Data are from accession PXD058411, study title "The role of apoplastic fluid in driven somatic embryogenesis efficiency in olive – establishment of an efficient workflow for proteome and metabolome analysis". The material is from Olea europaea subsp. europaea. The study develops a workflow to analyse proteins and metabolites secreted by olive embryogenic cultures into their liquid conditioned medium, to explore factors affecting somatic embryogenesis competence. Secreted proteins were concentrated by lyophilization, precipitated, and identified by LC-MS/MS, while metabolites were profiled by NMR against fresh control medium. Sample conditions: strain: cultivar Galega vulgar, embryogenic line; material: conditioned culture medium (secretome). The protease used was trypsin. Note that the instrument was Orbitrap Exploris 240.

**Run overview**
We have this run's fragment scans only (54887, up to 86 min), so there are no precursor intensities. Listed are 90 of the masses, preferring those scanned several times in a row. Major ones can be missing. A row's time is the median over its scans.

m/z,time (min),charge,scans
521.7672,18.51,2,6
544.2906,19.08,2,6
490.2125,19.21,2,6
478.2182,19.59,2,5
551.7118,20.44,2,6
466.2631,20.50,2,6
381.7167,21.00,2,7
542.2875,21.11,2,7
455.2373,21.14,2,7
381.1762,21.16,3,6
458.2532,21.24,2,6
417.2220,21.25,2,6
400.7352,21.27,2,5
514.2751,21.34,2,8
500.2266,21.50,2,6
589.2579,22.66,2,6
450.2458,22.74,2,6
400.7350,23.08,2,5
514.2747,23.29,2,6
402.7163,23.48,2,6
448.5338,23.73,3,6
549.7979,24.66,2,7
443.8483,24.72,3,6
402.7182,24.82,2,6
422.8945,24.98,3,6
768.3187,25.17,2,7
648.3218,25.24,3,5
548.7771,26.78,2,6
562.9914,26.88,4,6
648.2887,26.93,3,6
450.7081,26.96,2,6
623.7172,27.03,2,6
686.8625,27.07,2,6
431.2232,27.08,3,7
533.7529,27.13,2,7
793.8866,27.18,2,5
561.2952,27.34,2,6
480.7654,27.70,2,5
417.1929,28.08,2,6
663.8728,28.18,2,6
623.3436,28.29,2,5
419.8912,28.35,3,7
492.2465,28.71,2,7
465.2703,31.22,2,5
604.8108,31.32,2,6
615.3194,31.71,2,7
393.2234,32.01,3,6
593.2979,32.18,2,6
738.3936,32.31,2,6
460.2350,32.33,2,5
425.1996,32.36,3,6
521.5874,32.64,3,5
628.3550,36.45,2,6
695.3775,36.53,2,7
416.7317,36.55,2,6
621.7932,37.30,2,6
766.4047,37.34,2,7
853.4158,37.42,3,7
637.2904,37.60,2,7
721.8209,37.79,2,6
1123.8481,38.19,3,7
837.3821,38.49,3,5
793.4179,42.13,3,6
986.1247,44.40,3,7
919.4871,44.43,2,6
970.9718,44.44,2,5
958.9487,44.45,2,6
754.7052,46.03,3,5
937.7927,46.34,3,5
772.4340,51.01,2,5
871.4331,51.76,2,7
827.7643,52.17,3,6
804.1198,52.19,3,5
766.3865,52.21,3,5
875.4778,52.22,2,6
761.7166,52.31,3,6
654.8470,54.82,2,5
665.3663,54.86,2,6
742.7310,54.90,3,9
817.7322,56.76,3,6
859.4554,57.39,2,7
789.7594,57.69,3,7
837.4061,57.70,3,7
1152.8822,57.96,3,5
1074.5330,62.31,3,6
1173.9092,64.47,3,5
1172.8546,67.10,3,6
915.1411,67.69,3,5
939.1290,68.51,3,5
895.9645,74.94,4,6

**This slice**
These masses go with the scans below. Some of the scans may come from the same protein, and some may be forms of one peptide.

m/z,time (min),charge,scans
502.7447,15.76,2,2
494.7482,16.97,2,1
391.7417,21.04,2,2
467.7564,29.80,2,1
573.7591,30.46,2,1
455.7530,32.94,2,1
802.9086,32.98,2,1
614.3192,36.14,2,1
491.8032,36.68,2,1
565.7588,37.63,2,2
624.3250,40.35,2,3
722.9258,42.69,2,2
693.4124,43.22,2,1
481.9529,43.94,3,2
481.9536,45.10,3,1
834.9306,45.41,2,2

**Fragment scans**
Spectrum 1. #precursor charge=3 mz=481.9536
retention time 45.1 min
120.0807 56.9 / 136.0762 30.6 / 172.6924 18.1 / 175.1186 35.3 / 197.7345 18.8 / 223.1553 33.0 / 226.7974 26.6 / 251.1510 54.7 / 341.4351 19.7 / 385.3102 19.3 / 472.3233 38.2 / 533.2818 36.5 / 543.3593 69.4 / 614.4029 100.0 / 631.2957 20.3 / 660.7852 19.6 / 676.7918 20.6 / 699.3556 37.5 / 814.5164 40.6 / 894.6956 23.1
Leading candidate: HIPNAPSLAAALIR
Reliability: 99%
Source protein: Peroxidase (OLEA9_A071832, A0A8S0UPS3)
Fragment annotation:
175.1186	y1+
223.1553	a2+
251.1510	b2+
472.3233	y4+
533.2818	b5+
543.3593	y5+
614.4029	y6+
699.3556	b7-H2O+
814.5164	y8+

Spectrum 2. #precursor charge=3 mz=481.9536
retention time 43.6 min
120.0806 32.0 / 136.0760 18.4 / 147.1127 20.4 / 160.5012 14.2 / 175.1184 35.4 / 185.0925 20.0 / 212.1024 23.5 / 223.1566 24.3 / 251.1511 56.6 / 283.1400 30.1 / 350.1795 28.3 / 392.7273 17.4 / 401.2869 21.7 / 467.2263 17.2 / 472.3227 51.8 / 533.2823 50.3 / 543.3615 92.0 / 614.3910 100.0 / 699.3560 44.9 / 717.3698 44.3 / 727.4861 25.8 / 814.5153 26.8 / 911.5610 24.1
Same precursor as scan 1, but 2 min earlier. Recurring here: that scan's b2+, b5+, y1+, y4+, y5+, y6+ and y8+.
Leading candidate: HIPNAPSLAAALIR
Reliability: 99%
Source protein: Peroxidase (OLEA9_A071832, A0A8S0UPS3)
Fragment annotation:
175.1184	y1+
185.0925	internal PS
212.1024	internal PN
223.1566	a2+
251.1511	b2+
283.1400	internal PNA
350.1795	b7-H2O++
401.2869	y3+
467.2263	internal PNAPS
472.3227	y4+
533.2823	b5+
543.3615	y5+
614.3910	y6+
699.3560	b7-H2O+
717.3698	b7+
727.4861	y7+
814.5153	y8+
911.5610	y9+

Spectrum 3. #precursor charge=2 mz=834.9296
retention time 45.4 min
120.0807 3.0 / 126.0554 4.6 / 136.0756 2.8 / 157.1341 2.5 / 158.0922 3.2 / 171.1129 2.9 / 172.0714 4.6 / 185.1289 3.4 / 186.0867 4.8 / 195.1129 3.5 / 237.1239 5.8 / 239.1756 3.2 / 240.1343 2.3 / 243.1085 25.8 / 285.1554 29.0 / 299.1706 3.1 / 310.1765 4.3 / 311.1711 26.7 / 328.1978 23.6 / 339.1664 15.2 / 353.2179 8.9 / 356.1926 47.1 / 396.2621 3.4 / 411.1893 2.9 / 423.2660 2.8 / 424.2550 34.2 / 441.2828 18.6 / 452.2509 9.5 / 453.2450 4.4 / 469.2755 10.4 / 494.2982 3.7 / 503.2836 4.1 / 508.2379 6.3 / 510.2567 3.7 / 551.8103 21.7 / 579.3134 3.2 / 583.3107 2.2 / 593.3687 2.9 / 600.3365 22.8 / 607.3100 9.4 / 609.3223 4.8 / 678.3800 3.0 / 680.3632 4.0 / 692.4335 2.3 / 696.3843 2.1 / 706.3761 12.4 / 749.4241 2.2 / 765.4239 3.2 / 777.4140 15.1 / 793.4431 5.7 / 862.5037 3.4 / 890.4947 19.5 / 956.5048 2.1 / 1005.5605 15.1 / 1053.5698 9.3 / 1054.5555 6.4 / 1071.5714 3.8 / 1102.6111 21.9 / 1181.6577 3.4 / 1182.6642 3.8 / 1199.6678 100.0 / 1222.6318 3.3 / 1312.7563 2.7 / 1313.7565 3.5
Leading candidate: GLFESDAALLTSSTTR
Reliability: 30%
Source protein: Peroxidase (OLEA9_A071832, A0A8S0UPS3), if the peptide is right
Fragment annotation:
120.0807	imm F
158.0922	y1-NH3+
171.1129	b2+
765.4239	y7+
1222.6318	y12+

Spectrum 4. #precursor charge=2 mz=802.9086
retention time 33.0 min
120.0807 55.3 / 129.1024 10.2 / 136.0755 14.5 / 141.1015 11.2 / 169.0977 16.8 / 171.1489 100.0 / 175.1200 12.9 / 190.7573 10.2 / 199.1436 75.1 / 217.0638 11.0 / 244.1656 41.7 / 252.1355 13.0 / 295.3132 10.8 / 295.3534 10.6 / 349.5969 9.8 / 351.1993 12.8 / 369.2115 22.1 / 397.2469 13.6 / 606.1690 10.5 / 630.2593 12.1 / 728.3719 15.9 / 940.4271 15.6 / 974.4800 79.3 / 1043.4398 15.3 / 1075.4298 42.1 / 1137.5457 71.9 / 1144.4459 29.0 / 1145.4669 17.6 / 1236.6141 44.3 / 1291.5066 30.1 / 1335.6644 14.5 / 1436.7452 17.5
Leading candidate: APTVVYPTTEEELR
Reliability: 90%
Source protein: L-gulonolactone oxidase (OLEA9_A045272, A0A8S0SMV4)
Fragment annotation:
136.0755	imm Y
141.1015	a2+
169.0977	b2+
175.1200	y1+
252.1355	b3-H2O+
351.1993	b4-H2O+
369.2115	b4+
397.2469	internal PTVV
974.4800	y8+
1137.5457	y9+
1236.6141	y10+
1335.6644	y11+
1436.7452	y12+

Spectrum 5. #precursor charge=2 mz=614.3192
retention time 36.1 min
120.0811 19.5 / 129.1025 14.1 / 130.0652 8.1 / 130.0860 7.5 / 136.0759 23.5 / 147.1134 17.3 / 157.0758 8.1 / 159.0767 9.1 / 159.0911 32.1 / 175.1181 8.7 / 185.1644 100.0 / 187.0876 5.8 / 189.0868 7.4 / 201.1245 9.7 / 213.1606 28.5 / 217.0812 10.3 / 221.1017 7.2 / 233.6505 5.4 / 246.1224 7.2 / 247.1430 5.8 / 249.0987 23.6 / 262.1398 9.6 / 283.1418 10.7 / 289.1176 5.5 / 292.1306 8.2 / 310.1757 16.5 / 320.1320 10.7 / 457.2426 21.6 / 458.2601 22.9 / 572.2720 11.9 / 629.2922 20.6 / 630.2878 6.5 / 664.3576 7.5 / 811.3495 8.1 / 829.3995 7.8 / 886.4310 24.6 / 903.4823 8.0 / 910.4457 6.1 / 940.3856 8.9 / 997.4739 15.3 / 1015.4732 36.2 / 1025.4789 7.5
Leading candidate: LVEGSLGN(deam)FYK
Reliability: 99%
Source protein: Peroxidase (OLEA9_A071832, A0A8S0UPS3)
Fragment annotation:
120.0811	imm F
129.1025	y1-H2O+
130.0860	y1-NH3+
136.0759	imm Y
147.1134	y1+
185.1644	a2+
201.1245	internal SL
213.1606	b2+
310.1757	y2+
457.2426	y3+
572.2720	y4+
629.2922	y5+
886.4310	y8+
1015.4732	y9+

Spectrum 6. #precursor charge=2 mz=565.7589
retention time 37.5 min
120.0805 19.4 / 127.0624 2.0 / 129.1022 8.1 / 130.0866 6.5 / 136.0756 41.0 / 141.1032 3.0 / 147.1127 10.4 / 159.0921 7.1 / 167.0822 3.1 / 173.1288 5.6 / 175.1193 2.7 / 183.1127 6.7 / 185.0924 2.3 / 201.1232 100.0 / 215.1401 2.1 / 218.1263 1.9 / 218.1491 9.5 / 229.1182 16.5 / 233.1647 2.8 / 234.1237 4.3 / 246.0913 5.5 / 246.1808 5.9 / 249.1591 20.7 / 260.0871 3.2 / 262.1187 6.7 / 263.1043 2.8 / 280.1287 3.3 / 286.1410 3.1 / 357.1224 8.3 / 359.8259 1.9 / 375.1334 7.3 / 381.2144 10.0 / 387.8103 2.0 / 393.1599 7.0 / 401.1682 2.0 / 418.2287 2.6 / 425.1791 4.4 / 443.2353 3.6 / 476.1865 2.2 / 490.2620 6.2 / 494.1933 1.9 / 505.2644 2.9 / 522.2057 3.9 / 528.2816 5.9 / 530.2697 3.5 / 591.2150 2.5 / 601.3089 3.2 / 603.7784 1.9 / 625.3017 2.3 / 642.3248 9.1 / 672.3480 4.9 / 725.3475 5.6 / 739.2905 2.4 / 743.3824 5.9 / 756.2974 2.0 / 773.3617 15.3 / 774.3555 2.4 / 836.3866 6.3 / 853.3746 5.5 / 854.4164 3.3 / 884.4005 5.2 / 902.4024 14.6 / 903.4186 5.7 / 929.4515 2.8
Leading candidate: DLEMNFYAK
Reliability: 99%
Source protein: Peroxidase (OLEA9_A071832, A0A8S0UPS3)
Fragment annotation:
120.0805	imm F
129.1022	y1-H2O+
130.0866	y1-NH3+
136.0756	imm Y
147.1127	y1+
201.1232	a2+
218.1491	y2+
229.1182	b2+
234.1237	internal NF-CO
246.0913	internal MN
262.1187	internal NF
357.1224	internal EMN-H2O
375.1334	internal EMN
381.2144	y3+
393.1599	internal MNF
425.1791	internal NFY
528.2816	y4+
625.3017	y5-NH3+
642.3248	y5+
773.3617	y6+
884.4005	y7-H2O+
902.4024	y7+

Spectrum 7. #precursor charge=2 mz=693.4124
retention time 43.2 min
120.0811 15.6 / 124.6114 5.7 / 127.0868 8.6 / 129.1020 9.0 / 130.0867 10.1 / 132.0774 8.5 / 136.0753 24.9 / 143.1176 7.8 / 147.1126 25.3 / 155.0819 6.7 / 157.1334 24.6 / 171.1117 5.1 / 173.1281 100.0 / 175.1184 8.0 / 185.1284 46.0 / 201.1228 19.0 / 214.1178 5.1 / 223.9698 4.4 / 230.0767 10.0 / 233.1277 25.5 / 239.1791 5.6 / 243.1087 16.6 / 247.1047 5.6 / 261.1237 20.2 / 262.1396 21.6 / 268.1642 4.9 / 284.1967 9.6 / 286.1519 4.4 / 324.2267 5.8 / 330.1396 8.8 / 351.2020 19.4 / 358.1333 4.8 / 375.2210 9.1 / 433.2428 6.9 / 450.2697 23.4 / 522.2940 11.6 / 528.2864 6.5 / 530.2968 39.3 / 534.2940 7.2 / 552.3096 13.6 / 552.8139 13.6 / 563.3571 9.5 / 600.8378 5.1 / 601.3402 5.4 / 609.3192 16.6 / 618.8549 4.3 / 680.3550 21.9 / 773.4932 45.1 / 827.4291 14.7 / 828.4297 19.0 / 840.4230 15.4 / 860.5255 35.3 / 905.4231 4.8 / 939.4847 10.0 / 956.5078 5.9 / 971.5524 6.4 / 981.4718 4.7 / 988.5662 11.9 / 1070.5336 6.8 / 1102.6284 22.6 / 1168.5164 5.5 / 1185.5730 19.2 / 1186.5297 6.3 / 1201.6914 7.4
Leading candidate: LAVNQSPLIVGFK
Reliability: 99%
Source protein: Kunitz trypsin inhibitor 2-like (OLEA9_A059281, A0A8S0PQS7)
Fragment annotation:
120.0811	imm F
129.1020	y1-H2O+
130.0867	y1-NH3+
147.1126	y1+
157.1334	a2+
185.1284	b2+
284.1967	b3+
324.2267	internal PLI
330.1396	internal NQS
351.2020	y3+
433.2428	y4-NH3+
450.2697	y4+
563.3571	y5+
601.3402	y11++
773.4932	y7+
860.5255	y8+
971.5524	y9-NH3+
1102.6284	y10+
1201.6914	y11+
Likely also present: SLNNQFASFIDK, charge 2, m/z 692.35; its peaks: b2+ 201.1228, y2+ 262.1396, y3+ 375.2210, y4+ 522.2940, y5+ 609.3192, y7+ 827.4291

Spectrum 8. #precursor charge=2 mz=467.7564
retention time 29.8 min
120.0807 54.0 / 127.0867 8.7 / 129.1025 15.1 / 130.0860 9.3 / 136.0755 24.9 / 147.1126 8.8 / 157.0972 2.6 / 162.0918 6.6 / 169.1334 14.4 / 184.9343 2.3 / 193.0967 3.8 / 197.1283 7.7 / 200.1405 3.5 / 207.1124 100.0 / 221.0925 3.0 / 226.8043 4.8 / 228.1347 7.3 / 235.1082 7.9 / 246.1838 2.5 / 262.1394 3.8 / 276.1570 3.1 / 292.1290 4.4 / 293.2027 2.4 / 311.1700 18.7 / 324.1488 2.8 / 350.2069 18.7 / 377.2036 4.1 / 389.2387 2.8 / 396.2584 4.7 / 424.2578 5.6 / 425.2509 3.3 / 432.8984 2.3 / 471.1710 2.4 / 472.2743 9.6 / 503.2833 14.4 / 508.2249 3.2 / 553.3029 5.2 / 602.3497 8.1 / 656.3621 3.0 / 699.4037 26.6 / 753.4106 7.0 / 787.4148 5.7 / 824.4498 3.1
Leading candidate: SFPVNLEK via the M+1 peak
Reliability: 99%
Source protein: Non-specific lipid-transfer -like (OLEA9_A096413, A0A8S0SHW3)
Fragment annotation:
120.0807	imm F
129.1025	y1-H2O+
130.0860	y1-NH3+
147.1126	y1+
169.1334	internal PV-CO
197.1283	internal PV
200.1405	internal NL-CO
207.1124	a2+
228.1347	internal NL
235.1082	b2+
276.1570	y2+
311.1700	internal PVN
350.2069	y6++
389.2387	y3+
424.2578	internal PVNL
503.2833	y4+
602.3497	y5+
699.4037	y6+

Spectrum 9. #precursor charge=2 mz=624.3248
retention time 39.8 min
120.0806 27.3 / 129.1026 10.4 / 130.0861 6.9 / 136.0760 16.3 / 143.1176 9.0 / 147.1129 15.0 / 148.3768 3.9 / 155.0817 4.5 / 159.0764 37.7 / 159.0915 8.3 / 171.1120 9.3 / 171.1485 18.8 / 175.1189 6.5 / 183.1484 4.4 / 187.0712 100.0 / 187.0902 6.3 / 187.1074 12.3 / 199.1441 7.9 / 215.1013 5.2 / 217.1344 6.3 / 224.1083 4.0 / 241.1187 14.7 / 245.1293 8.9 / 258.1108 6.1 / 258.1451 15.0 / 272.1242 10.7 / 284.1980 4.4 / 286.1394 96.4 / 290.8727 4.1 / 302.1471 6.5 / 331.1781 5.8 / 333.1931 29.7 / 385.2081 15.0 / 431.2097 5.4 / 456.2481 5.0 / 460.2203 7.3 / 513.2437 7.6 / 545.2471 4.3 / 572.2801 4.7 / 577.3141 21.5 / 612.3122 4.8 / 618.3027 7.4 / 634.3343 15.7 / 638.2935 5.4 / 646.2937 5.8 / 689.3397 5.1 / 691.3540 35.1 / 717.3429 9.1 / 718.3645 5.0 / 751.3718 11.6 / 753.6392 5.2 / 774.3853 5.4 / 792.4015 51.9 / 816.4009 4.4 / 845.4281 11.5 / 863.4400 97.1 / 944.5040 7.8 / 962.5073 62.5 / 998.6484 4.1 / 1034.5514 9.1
Leading candidate: DAVVATGGPFWK
Reliability: 99%
Source protein: Peroxidase (OLEA9_A071832, A0A8S0UPS3)
Fragment annotation:
120.0806	imm F
129.1026	y1-H2O+
130.0861	y1-NH3+
143.1176	internal AV-CO
147.1129	y1+
155.0817	internal GP
159.0764	a2+
159.0915	imm W
171.1120	internal AV
171.1485	internal VV-CO
187.0712	b2+
199.1441	internal VV
217.1344	internal PF-CO
245.1293	internal PF
258.1451	a3+
286.1394	b3+
302.1471	internal GPF
333.1931	y2+
385.2081	b4+
431.2097	internal PFW
456.2481	b5+
577.3141	y4+
634.3343	y5+
691.3540	y6+
774.3853	y7-H2O+
792.4015	y7+
845.4281	y8-H2O+
863.4400	y8+
944.5040	y9-H2O+
962.5073	y9+

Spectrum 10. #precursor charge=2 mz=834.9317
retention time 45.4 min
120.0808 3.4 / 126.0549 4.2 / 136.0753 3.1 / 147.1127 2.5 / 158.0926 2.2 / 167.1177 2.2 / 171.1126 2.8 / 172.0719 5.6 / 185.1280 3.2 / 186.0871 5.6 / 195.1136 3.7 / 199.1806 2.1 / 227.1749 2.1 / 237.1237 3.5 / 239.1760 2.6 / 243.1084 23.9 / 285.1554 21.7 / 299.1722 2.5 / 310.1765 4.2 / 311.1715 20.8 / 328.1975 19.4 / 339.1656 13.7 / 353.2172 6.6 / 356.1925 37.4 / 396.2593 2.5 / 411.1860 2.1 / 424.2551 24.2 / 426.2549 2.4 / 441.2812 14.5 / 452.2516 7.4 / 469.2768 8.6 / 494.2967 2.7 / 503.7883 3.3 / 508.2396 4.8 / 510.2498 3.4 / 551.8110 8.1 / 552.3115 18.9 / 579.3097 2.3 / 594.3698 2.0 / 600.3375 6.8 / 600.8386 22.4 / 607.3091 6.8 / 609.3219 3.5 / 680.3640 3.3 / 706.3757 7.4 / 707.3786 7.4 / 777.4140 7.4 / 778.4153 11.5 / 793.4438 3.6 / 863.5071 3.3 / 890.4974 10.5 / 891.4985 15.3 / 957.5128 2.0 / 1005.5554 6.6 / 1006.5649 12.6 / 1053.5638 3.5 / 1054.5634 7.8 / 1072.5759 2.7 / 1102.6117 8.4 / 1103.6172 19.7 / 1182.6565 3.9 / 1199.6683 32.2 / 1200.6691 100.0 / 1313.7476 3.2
Leading candidate: NAIGIPEFARYFNR via the M+1 peak
Reliability: 20%
Competing matches: GLFQSDAALLTSSTTR via the M+1 peak, 10%
Different peptides fit this precursor.
Fragment annotation, taking the likeliest candidate:
120.0808	imm F
136.0753	imm Y
158.0926	a2+
186.0871	b2+
299.1722	b3+
328.1975	a4+
339.1656	b4-NH3+
356.1925	b4+
441.2812	a5+
452.2516	b5-NH3+
469.2768	b5+
777.4140	y13++

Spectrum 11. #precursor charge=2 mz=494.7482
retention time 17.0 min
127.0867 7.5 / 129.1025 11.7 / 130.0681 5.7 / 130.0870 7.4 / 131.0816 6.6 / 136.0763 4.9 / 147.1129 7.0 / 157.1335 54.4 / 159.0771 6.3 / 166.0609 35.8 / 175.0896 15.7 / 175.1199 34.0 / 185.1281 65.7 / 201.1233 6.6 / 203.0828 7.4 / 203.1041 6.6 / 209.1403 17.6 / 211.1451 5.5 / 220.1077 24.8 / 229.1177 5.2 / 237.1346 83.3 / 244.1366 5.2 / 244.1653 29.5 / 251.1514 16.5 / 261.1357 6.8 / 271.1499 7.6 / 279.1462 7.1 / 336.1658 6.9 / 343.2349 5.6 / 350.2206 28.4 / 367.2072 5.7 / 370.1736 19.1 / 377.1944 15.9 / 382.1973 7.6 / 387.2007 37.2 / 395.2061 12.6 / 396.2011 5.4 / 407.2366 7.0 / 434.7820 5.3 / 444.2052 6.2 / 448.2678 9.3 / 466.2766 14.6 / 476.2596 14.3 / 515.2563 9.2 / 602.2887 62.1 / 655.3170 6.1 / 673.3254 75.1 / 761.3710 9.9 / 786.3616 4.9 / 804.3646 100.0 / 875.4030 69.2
Leading candidate: IAMASQPDR
Reliability: 99%
Source protein: Non-specific lipid-transfer -like (OLEA9_A096413, A0A8S0SHW3)
Fragment annotation:
131.0816	internal AS-CO
157.1335	a2+
159.0771	internal AS
175.0896	internal AM-CO
175.1199	y1+
185.1281	b2+
203.0828	internal AM
370.1736	y3-NH3+
515.2563	y4+
655.3170	y6-H2O+
673.3254	y6+
786.3616	y7-H2O+
804.3646	y7+
875.4030	y8+

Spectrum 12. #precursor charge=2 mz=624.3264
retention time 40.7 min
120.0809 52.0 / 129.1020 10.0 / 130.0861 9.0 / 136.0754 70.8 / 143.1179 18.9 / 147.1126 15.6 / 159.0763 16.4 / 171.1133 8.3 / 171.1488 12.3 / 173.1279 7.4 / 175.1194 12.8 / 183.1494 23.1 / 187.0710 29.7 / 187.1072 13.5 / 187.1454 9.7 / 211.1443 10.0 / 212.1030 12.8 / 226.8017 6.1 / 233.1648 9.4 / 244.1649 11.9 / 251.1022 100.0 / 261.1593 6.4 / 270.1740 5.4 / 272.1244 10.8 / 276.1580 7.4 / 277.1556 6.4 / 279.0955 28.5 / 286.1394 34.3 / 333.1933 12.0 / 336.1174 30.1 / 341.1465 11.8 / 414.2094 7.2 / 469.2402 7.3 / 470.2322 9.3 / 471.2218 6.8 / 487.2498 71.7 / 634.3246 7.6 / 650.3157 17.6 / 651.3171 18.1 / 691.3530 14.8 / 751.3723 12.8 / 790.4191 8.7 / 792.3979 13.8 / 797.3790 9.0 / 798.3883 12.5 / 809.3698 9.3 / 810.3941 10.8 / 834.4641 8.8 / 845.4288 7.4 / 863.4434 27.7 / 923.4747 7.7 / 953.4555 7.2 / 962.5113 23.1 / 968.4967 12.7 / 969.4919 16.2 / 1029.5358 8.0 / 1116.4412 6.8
The same precursor as scan 9. Recurring here: that scan's b3+, y1+, y2+, y5+, y6+, y7+, y8+ and y9+.
Leading candidate: DAVVATGGPFWK
Reliability: 99%
Source protein: Peroxidase (OLEA9_A071832, A0A8S0UPS3)
Fragment annotation:
120.0809	imm F
129.1020	y1-H2O+
130.0861	y1-NH3+
147.1126	y1+
159.0763	a2+
187.0710	b2+
212.1030	internal GGP
286.1394	b3+
333.1933	y2+
634.3246	y5+
691.3530	y6+
792.3979	y7+
845.4288	y8-H2O+
863.4434	y8+
962.5113	y9+

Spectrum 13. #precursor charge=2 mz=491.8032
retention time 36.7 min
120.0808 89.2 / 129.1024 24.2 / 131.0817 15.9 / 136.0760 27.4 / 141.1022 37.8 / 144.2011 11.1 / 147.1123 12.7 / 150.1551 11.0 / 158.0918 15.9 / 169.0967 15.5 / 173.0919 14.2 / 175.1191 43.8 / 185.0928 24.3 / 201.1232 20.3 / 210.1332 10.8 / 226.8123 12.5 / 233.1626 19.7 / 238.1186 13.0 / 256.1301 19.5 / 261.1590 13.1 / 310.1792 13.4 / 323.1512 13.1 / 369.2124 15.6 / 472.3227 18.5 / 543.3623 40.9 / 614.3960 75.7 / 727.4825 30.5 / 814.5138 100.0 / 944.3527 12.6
Relative to scan 1, the neutral mass is about 461.25 Da lighter. Recurring here: scan 1's y1+, y4+, y5+, y6+ and y8+.
Leading candidate: APSLAAALIR
Reliability: 99%
Source protein: Peroxidase (OLEA9_A071832, A0A8S0UPS3)
Fragment annotation:
141.1022	a2+
158.0918	y1-NH3+
169.0967	b2+
175.1191	y1+
185.0928	internal PS
201.1232	internal SL
238.1186	b3-H2O+
256.1301	b3+
369.2124	b4+
472.3227	y4+
543.3623	y5+
614.3960	y6+
727.4825	y7+
814.5138	y8+

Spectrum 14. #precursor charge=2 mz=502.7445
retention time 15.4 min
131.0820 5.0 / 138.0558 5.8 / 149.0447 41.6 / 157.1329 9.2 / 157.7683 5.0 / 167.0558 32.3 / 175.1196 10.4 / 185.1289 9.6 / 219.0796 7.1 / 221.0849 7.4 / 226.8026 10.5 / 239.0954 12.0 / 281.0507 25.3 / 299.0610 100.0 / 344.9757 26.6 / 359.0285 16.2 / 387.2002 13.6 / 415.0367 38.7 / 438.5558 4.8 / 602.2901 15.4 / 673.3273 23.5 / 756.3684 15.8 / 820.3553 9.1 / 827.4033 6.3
Relative to scan 11, the neutral mass is about 15.99 Da heavier. Shared peaks include scan 11's b2+, y1+ and y6+. Shifted by that mass: that scan's y7+ to 820.3553.
Leading candidate: IAM(ox)ASQPDR
Reliability: 99%
Source protein: Non-specific lipid-transfer -like (OLEA9_A096413, A0A8S0SHW3)
Fragment annotation:
157.1329	a2+
175.1196	y1+
185.1289	b2+
387.2002	y3+
602.2901	y5+
673.3273	y6+
756.3684	y7-CH4SO+
820.3553	y7+
827.4033	y8-CH4SO+

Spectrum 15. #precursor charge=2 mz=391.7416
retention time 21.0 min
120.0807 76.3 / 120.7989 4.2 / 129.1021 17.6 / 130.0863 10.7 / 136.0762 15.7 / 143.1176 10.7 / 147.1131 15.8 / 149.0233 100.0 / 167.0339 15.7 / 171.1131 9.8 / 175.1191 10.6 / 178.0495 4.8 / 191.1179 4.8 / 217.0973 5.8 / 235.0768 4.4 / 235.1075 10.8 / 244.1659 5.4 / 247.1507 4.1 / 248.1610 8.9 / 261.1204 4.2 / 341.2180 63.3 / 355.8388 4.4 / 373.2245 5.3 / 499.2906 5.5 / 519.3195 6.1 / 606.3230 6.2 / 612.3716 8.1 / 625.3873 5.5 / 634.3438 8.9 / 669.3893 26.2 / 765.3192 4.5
Leading candidate: IGIGTPPK
Reliability: 99%
Source protein: Aspartic ase 2 isoform X1 (OLEA9_A114705, A0A8S0UPP6)
Fragment annotation:
129.1021	y1-H2O+
130.0863	y1-NH3+
143.1176	a2+
147.1131	y1+
171.1131	b2+
244.1659	y2+
341.2180	b4+
499.2906	y5+
612.3716	y6+
669.3893	y7+

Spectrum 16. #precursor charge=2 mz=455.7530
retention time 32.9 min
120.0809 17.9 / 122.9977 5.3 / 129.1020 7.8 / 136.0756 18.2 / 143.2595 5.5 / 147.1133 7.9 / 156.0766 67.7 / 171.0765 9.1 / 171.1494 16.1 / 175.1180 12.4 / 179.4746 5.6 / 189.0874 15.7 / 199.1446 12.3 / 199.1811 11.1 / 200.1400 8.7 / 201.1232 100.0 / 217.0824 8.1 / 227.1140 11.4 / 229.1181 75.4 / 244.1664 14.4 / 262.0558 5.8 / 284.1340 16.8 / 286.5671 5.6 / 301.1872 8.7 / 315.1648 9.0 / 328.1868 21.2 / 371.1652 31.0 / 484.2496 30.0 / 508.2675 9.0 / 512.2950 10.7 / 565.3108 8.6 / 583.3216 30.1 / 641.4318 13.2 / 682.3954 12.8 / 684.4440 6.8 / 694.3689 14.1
Leading candidate: DLVVLSGAH
Reliability: 99%
Source protein: Peroxidase (OLEA9_A071832, A0A8S0UPS3)
Fragment annotation:
156.0766	y1+
171.1494	internal VV-CO
199.1446	internal VV
201.1232	a2+
227.1140	y2+
229.1181	b2+
284.1340	y3+
328.1868	b3+
371.1652	y4+
484.2496	y5+
565.3108	y6-H2O+
583.3216	y6+
682.3954	y7+

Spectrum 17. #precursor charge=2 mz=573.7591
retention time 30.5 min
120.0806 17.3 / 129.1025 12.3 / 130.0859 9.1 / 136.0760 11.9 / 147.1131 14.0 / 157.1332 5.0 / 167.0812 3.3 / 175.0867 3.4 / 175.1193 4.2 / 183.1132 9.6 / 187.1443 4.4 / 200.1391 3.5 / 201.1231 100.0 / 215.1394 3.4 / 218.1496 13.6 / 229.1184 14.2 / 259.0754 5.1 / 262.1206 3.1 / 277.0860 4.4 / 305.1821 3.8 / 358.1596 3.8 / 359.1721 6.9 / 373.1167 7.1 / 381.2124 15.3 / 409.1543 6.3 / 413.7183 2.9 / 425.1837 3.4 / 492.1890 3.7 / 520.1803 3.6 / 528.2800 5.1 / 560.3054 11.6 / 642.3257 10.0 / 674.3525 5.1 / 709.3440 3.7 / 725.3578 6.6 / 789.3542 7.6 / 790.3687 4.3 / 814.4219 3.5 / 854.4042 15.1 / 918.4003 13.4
Compared with scan 6, the neutral mass is about 16.00 Da heavier. Shared peaks include scan 6's b2+, y1+, y2+, y3+, y4+ and y5+. Moved by the same mass: that scan's y6+ to 789.3542, y7+ to 918.4003.
Leading candidate: DLEM(ox)NFYAK
Reliability: 99%
Source protein: Peroxidase (OLEA9_A071832, A0A8S0UPS3)
Fragment annotation:
120.0806	imm F
129.1025	y1-H2O+
130.0859	y1-NH3+
136.0760	imm Y
147.1131	y1+
200.1391	y2-H2O+
201.1231	a2+
218.1496	y2+
229.1184	b2+
259.0754	internal EM(ox)-H2O
277.0860	internal EM(ox)
358.1596	b3+
381.2124	y3+
409.1543	internal M(ox)NF
425.1837	internal NFY
528.2800	y4+
642.3257	y5+
725.3578	y6-CH4SO+
789.3542	y6+
854.4042	y7-CH4SO+
918.4003	y7+

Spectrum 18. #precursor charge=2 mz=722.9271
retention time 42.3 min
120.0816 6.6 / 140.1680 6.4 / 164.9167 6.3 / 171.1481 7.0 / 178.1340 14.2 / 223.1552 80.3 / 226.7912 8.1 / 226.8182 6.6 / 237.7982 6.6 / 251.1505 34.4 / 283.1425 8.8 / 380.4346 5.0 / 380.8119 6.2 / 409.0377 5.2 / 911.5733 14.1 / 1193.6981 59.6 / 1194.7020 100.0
Leading candidate: HIPNAPSLAAALIR via the M+1 peak
Reliability: 60%
Source protein: Peroxidase (OLEA9_A071832, A0A8S0UPS3), if the peptide is right
Fragment annotation:
223.1552	a2+
251.1505	b2+
283.1425	internal PNA
911.5733	y9+
1193.6981	y12+
1194.7020	y12+ isotope

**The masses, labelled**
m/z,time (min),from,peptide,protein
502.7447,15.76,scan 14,IAM(ox)ASQPDR,Non-specific lipid-transfer -like (A0A8S0SHW3)
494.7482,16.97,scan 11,IAMASQPDR,Non-specific lipid-transfer -like (A0A8S0SHW3)
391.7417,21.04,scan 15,IGIGTPPK,Aspartic ase 2 isoform X1 (A0A8S0UPP6)
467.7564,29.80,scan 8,SFPVNLEK via the M+1 peak,Non-specific lipid-transfer -like (A0A8S0SHW3)
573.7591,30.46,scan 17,DLEM(ox)NFYAK,Peroxidase (A0A8S0UPS3)
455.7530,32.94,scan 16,DLVVLSGAH,Peroxidase (A0A8S0UPS3)
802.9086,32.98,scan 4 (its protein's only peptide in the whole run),APTVVYPTTEEELR,L-gulonolactone oxidase (A0A8S0SMV4) (rests on one peptide)
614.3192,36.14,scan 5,LVEGSLGN(deam)FYK,Peroxidase (A0A8S0UPS3)
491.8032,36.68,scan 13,APSLAAALIR,Peroxidase (A0A8S0UPS3)
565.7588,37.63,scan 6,DLEMNFYAK,Peroxidase (A0A8S0UPS3)
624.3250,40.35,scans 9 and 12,DAVVATGGPFWK,Peroxidase (A0A8S0UPS3)
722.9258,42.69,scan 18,HIPNAPSLAAALIR via the M+1 peak (uncertain),"Peroxidase (A0A8S0UPS3), if the peptide is right"
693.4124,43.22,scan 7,LAVNQSPLIVGFK,Kunitz trypsin inhibitor 2-like (A0A8S0PQS7)
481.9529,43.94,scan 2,HIPNAPSLAAALIR,Peroxidase (A0A8S0UPS3)
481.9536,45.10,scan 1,HIPNAPSLAAALIR,Peroxidase (A0A8S0UPS3)
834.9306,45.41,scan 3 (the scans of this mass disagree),GLFESDAALLTSSTTR (only a guess),"Peroxidase (A0A8S0UPS3), if the peptide is right"

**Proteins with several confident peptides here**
- Scans 1, 2, 5, 6, 9, 12, 13, 16 and 17: 6 peptides of Peroxidase (OLEA9_A071832, A0A8S0UPS3). These scans cover residues 24-32, 48-61, 131-142, 185-193 and 286-296 of its 327 residues. Scans 3 and 18 may belong here too.
- Scans 8, 11 and 14: 2 peptides of Non-specific lipid-transfer -like (OLEA9_A096413, A0A8S0SHW3). These scans cover residues 63-71 and 84-91 of its 116 residues.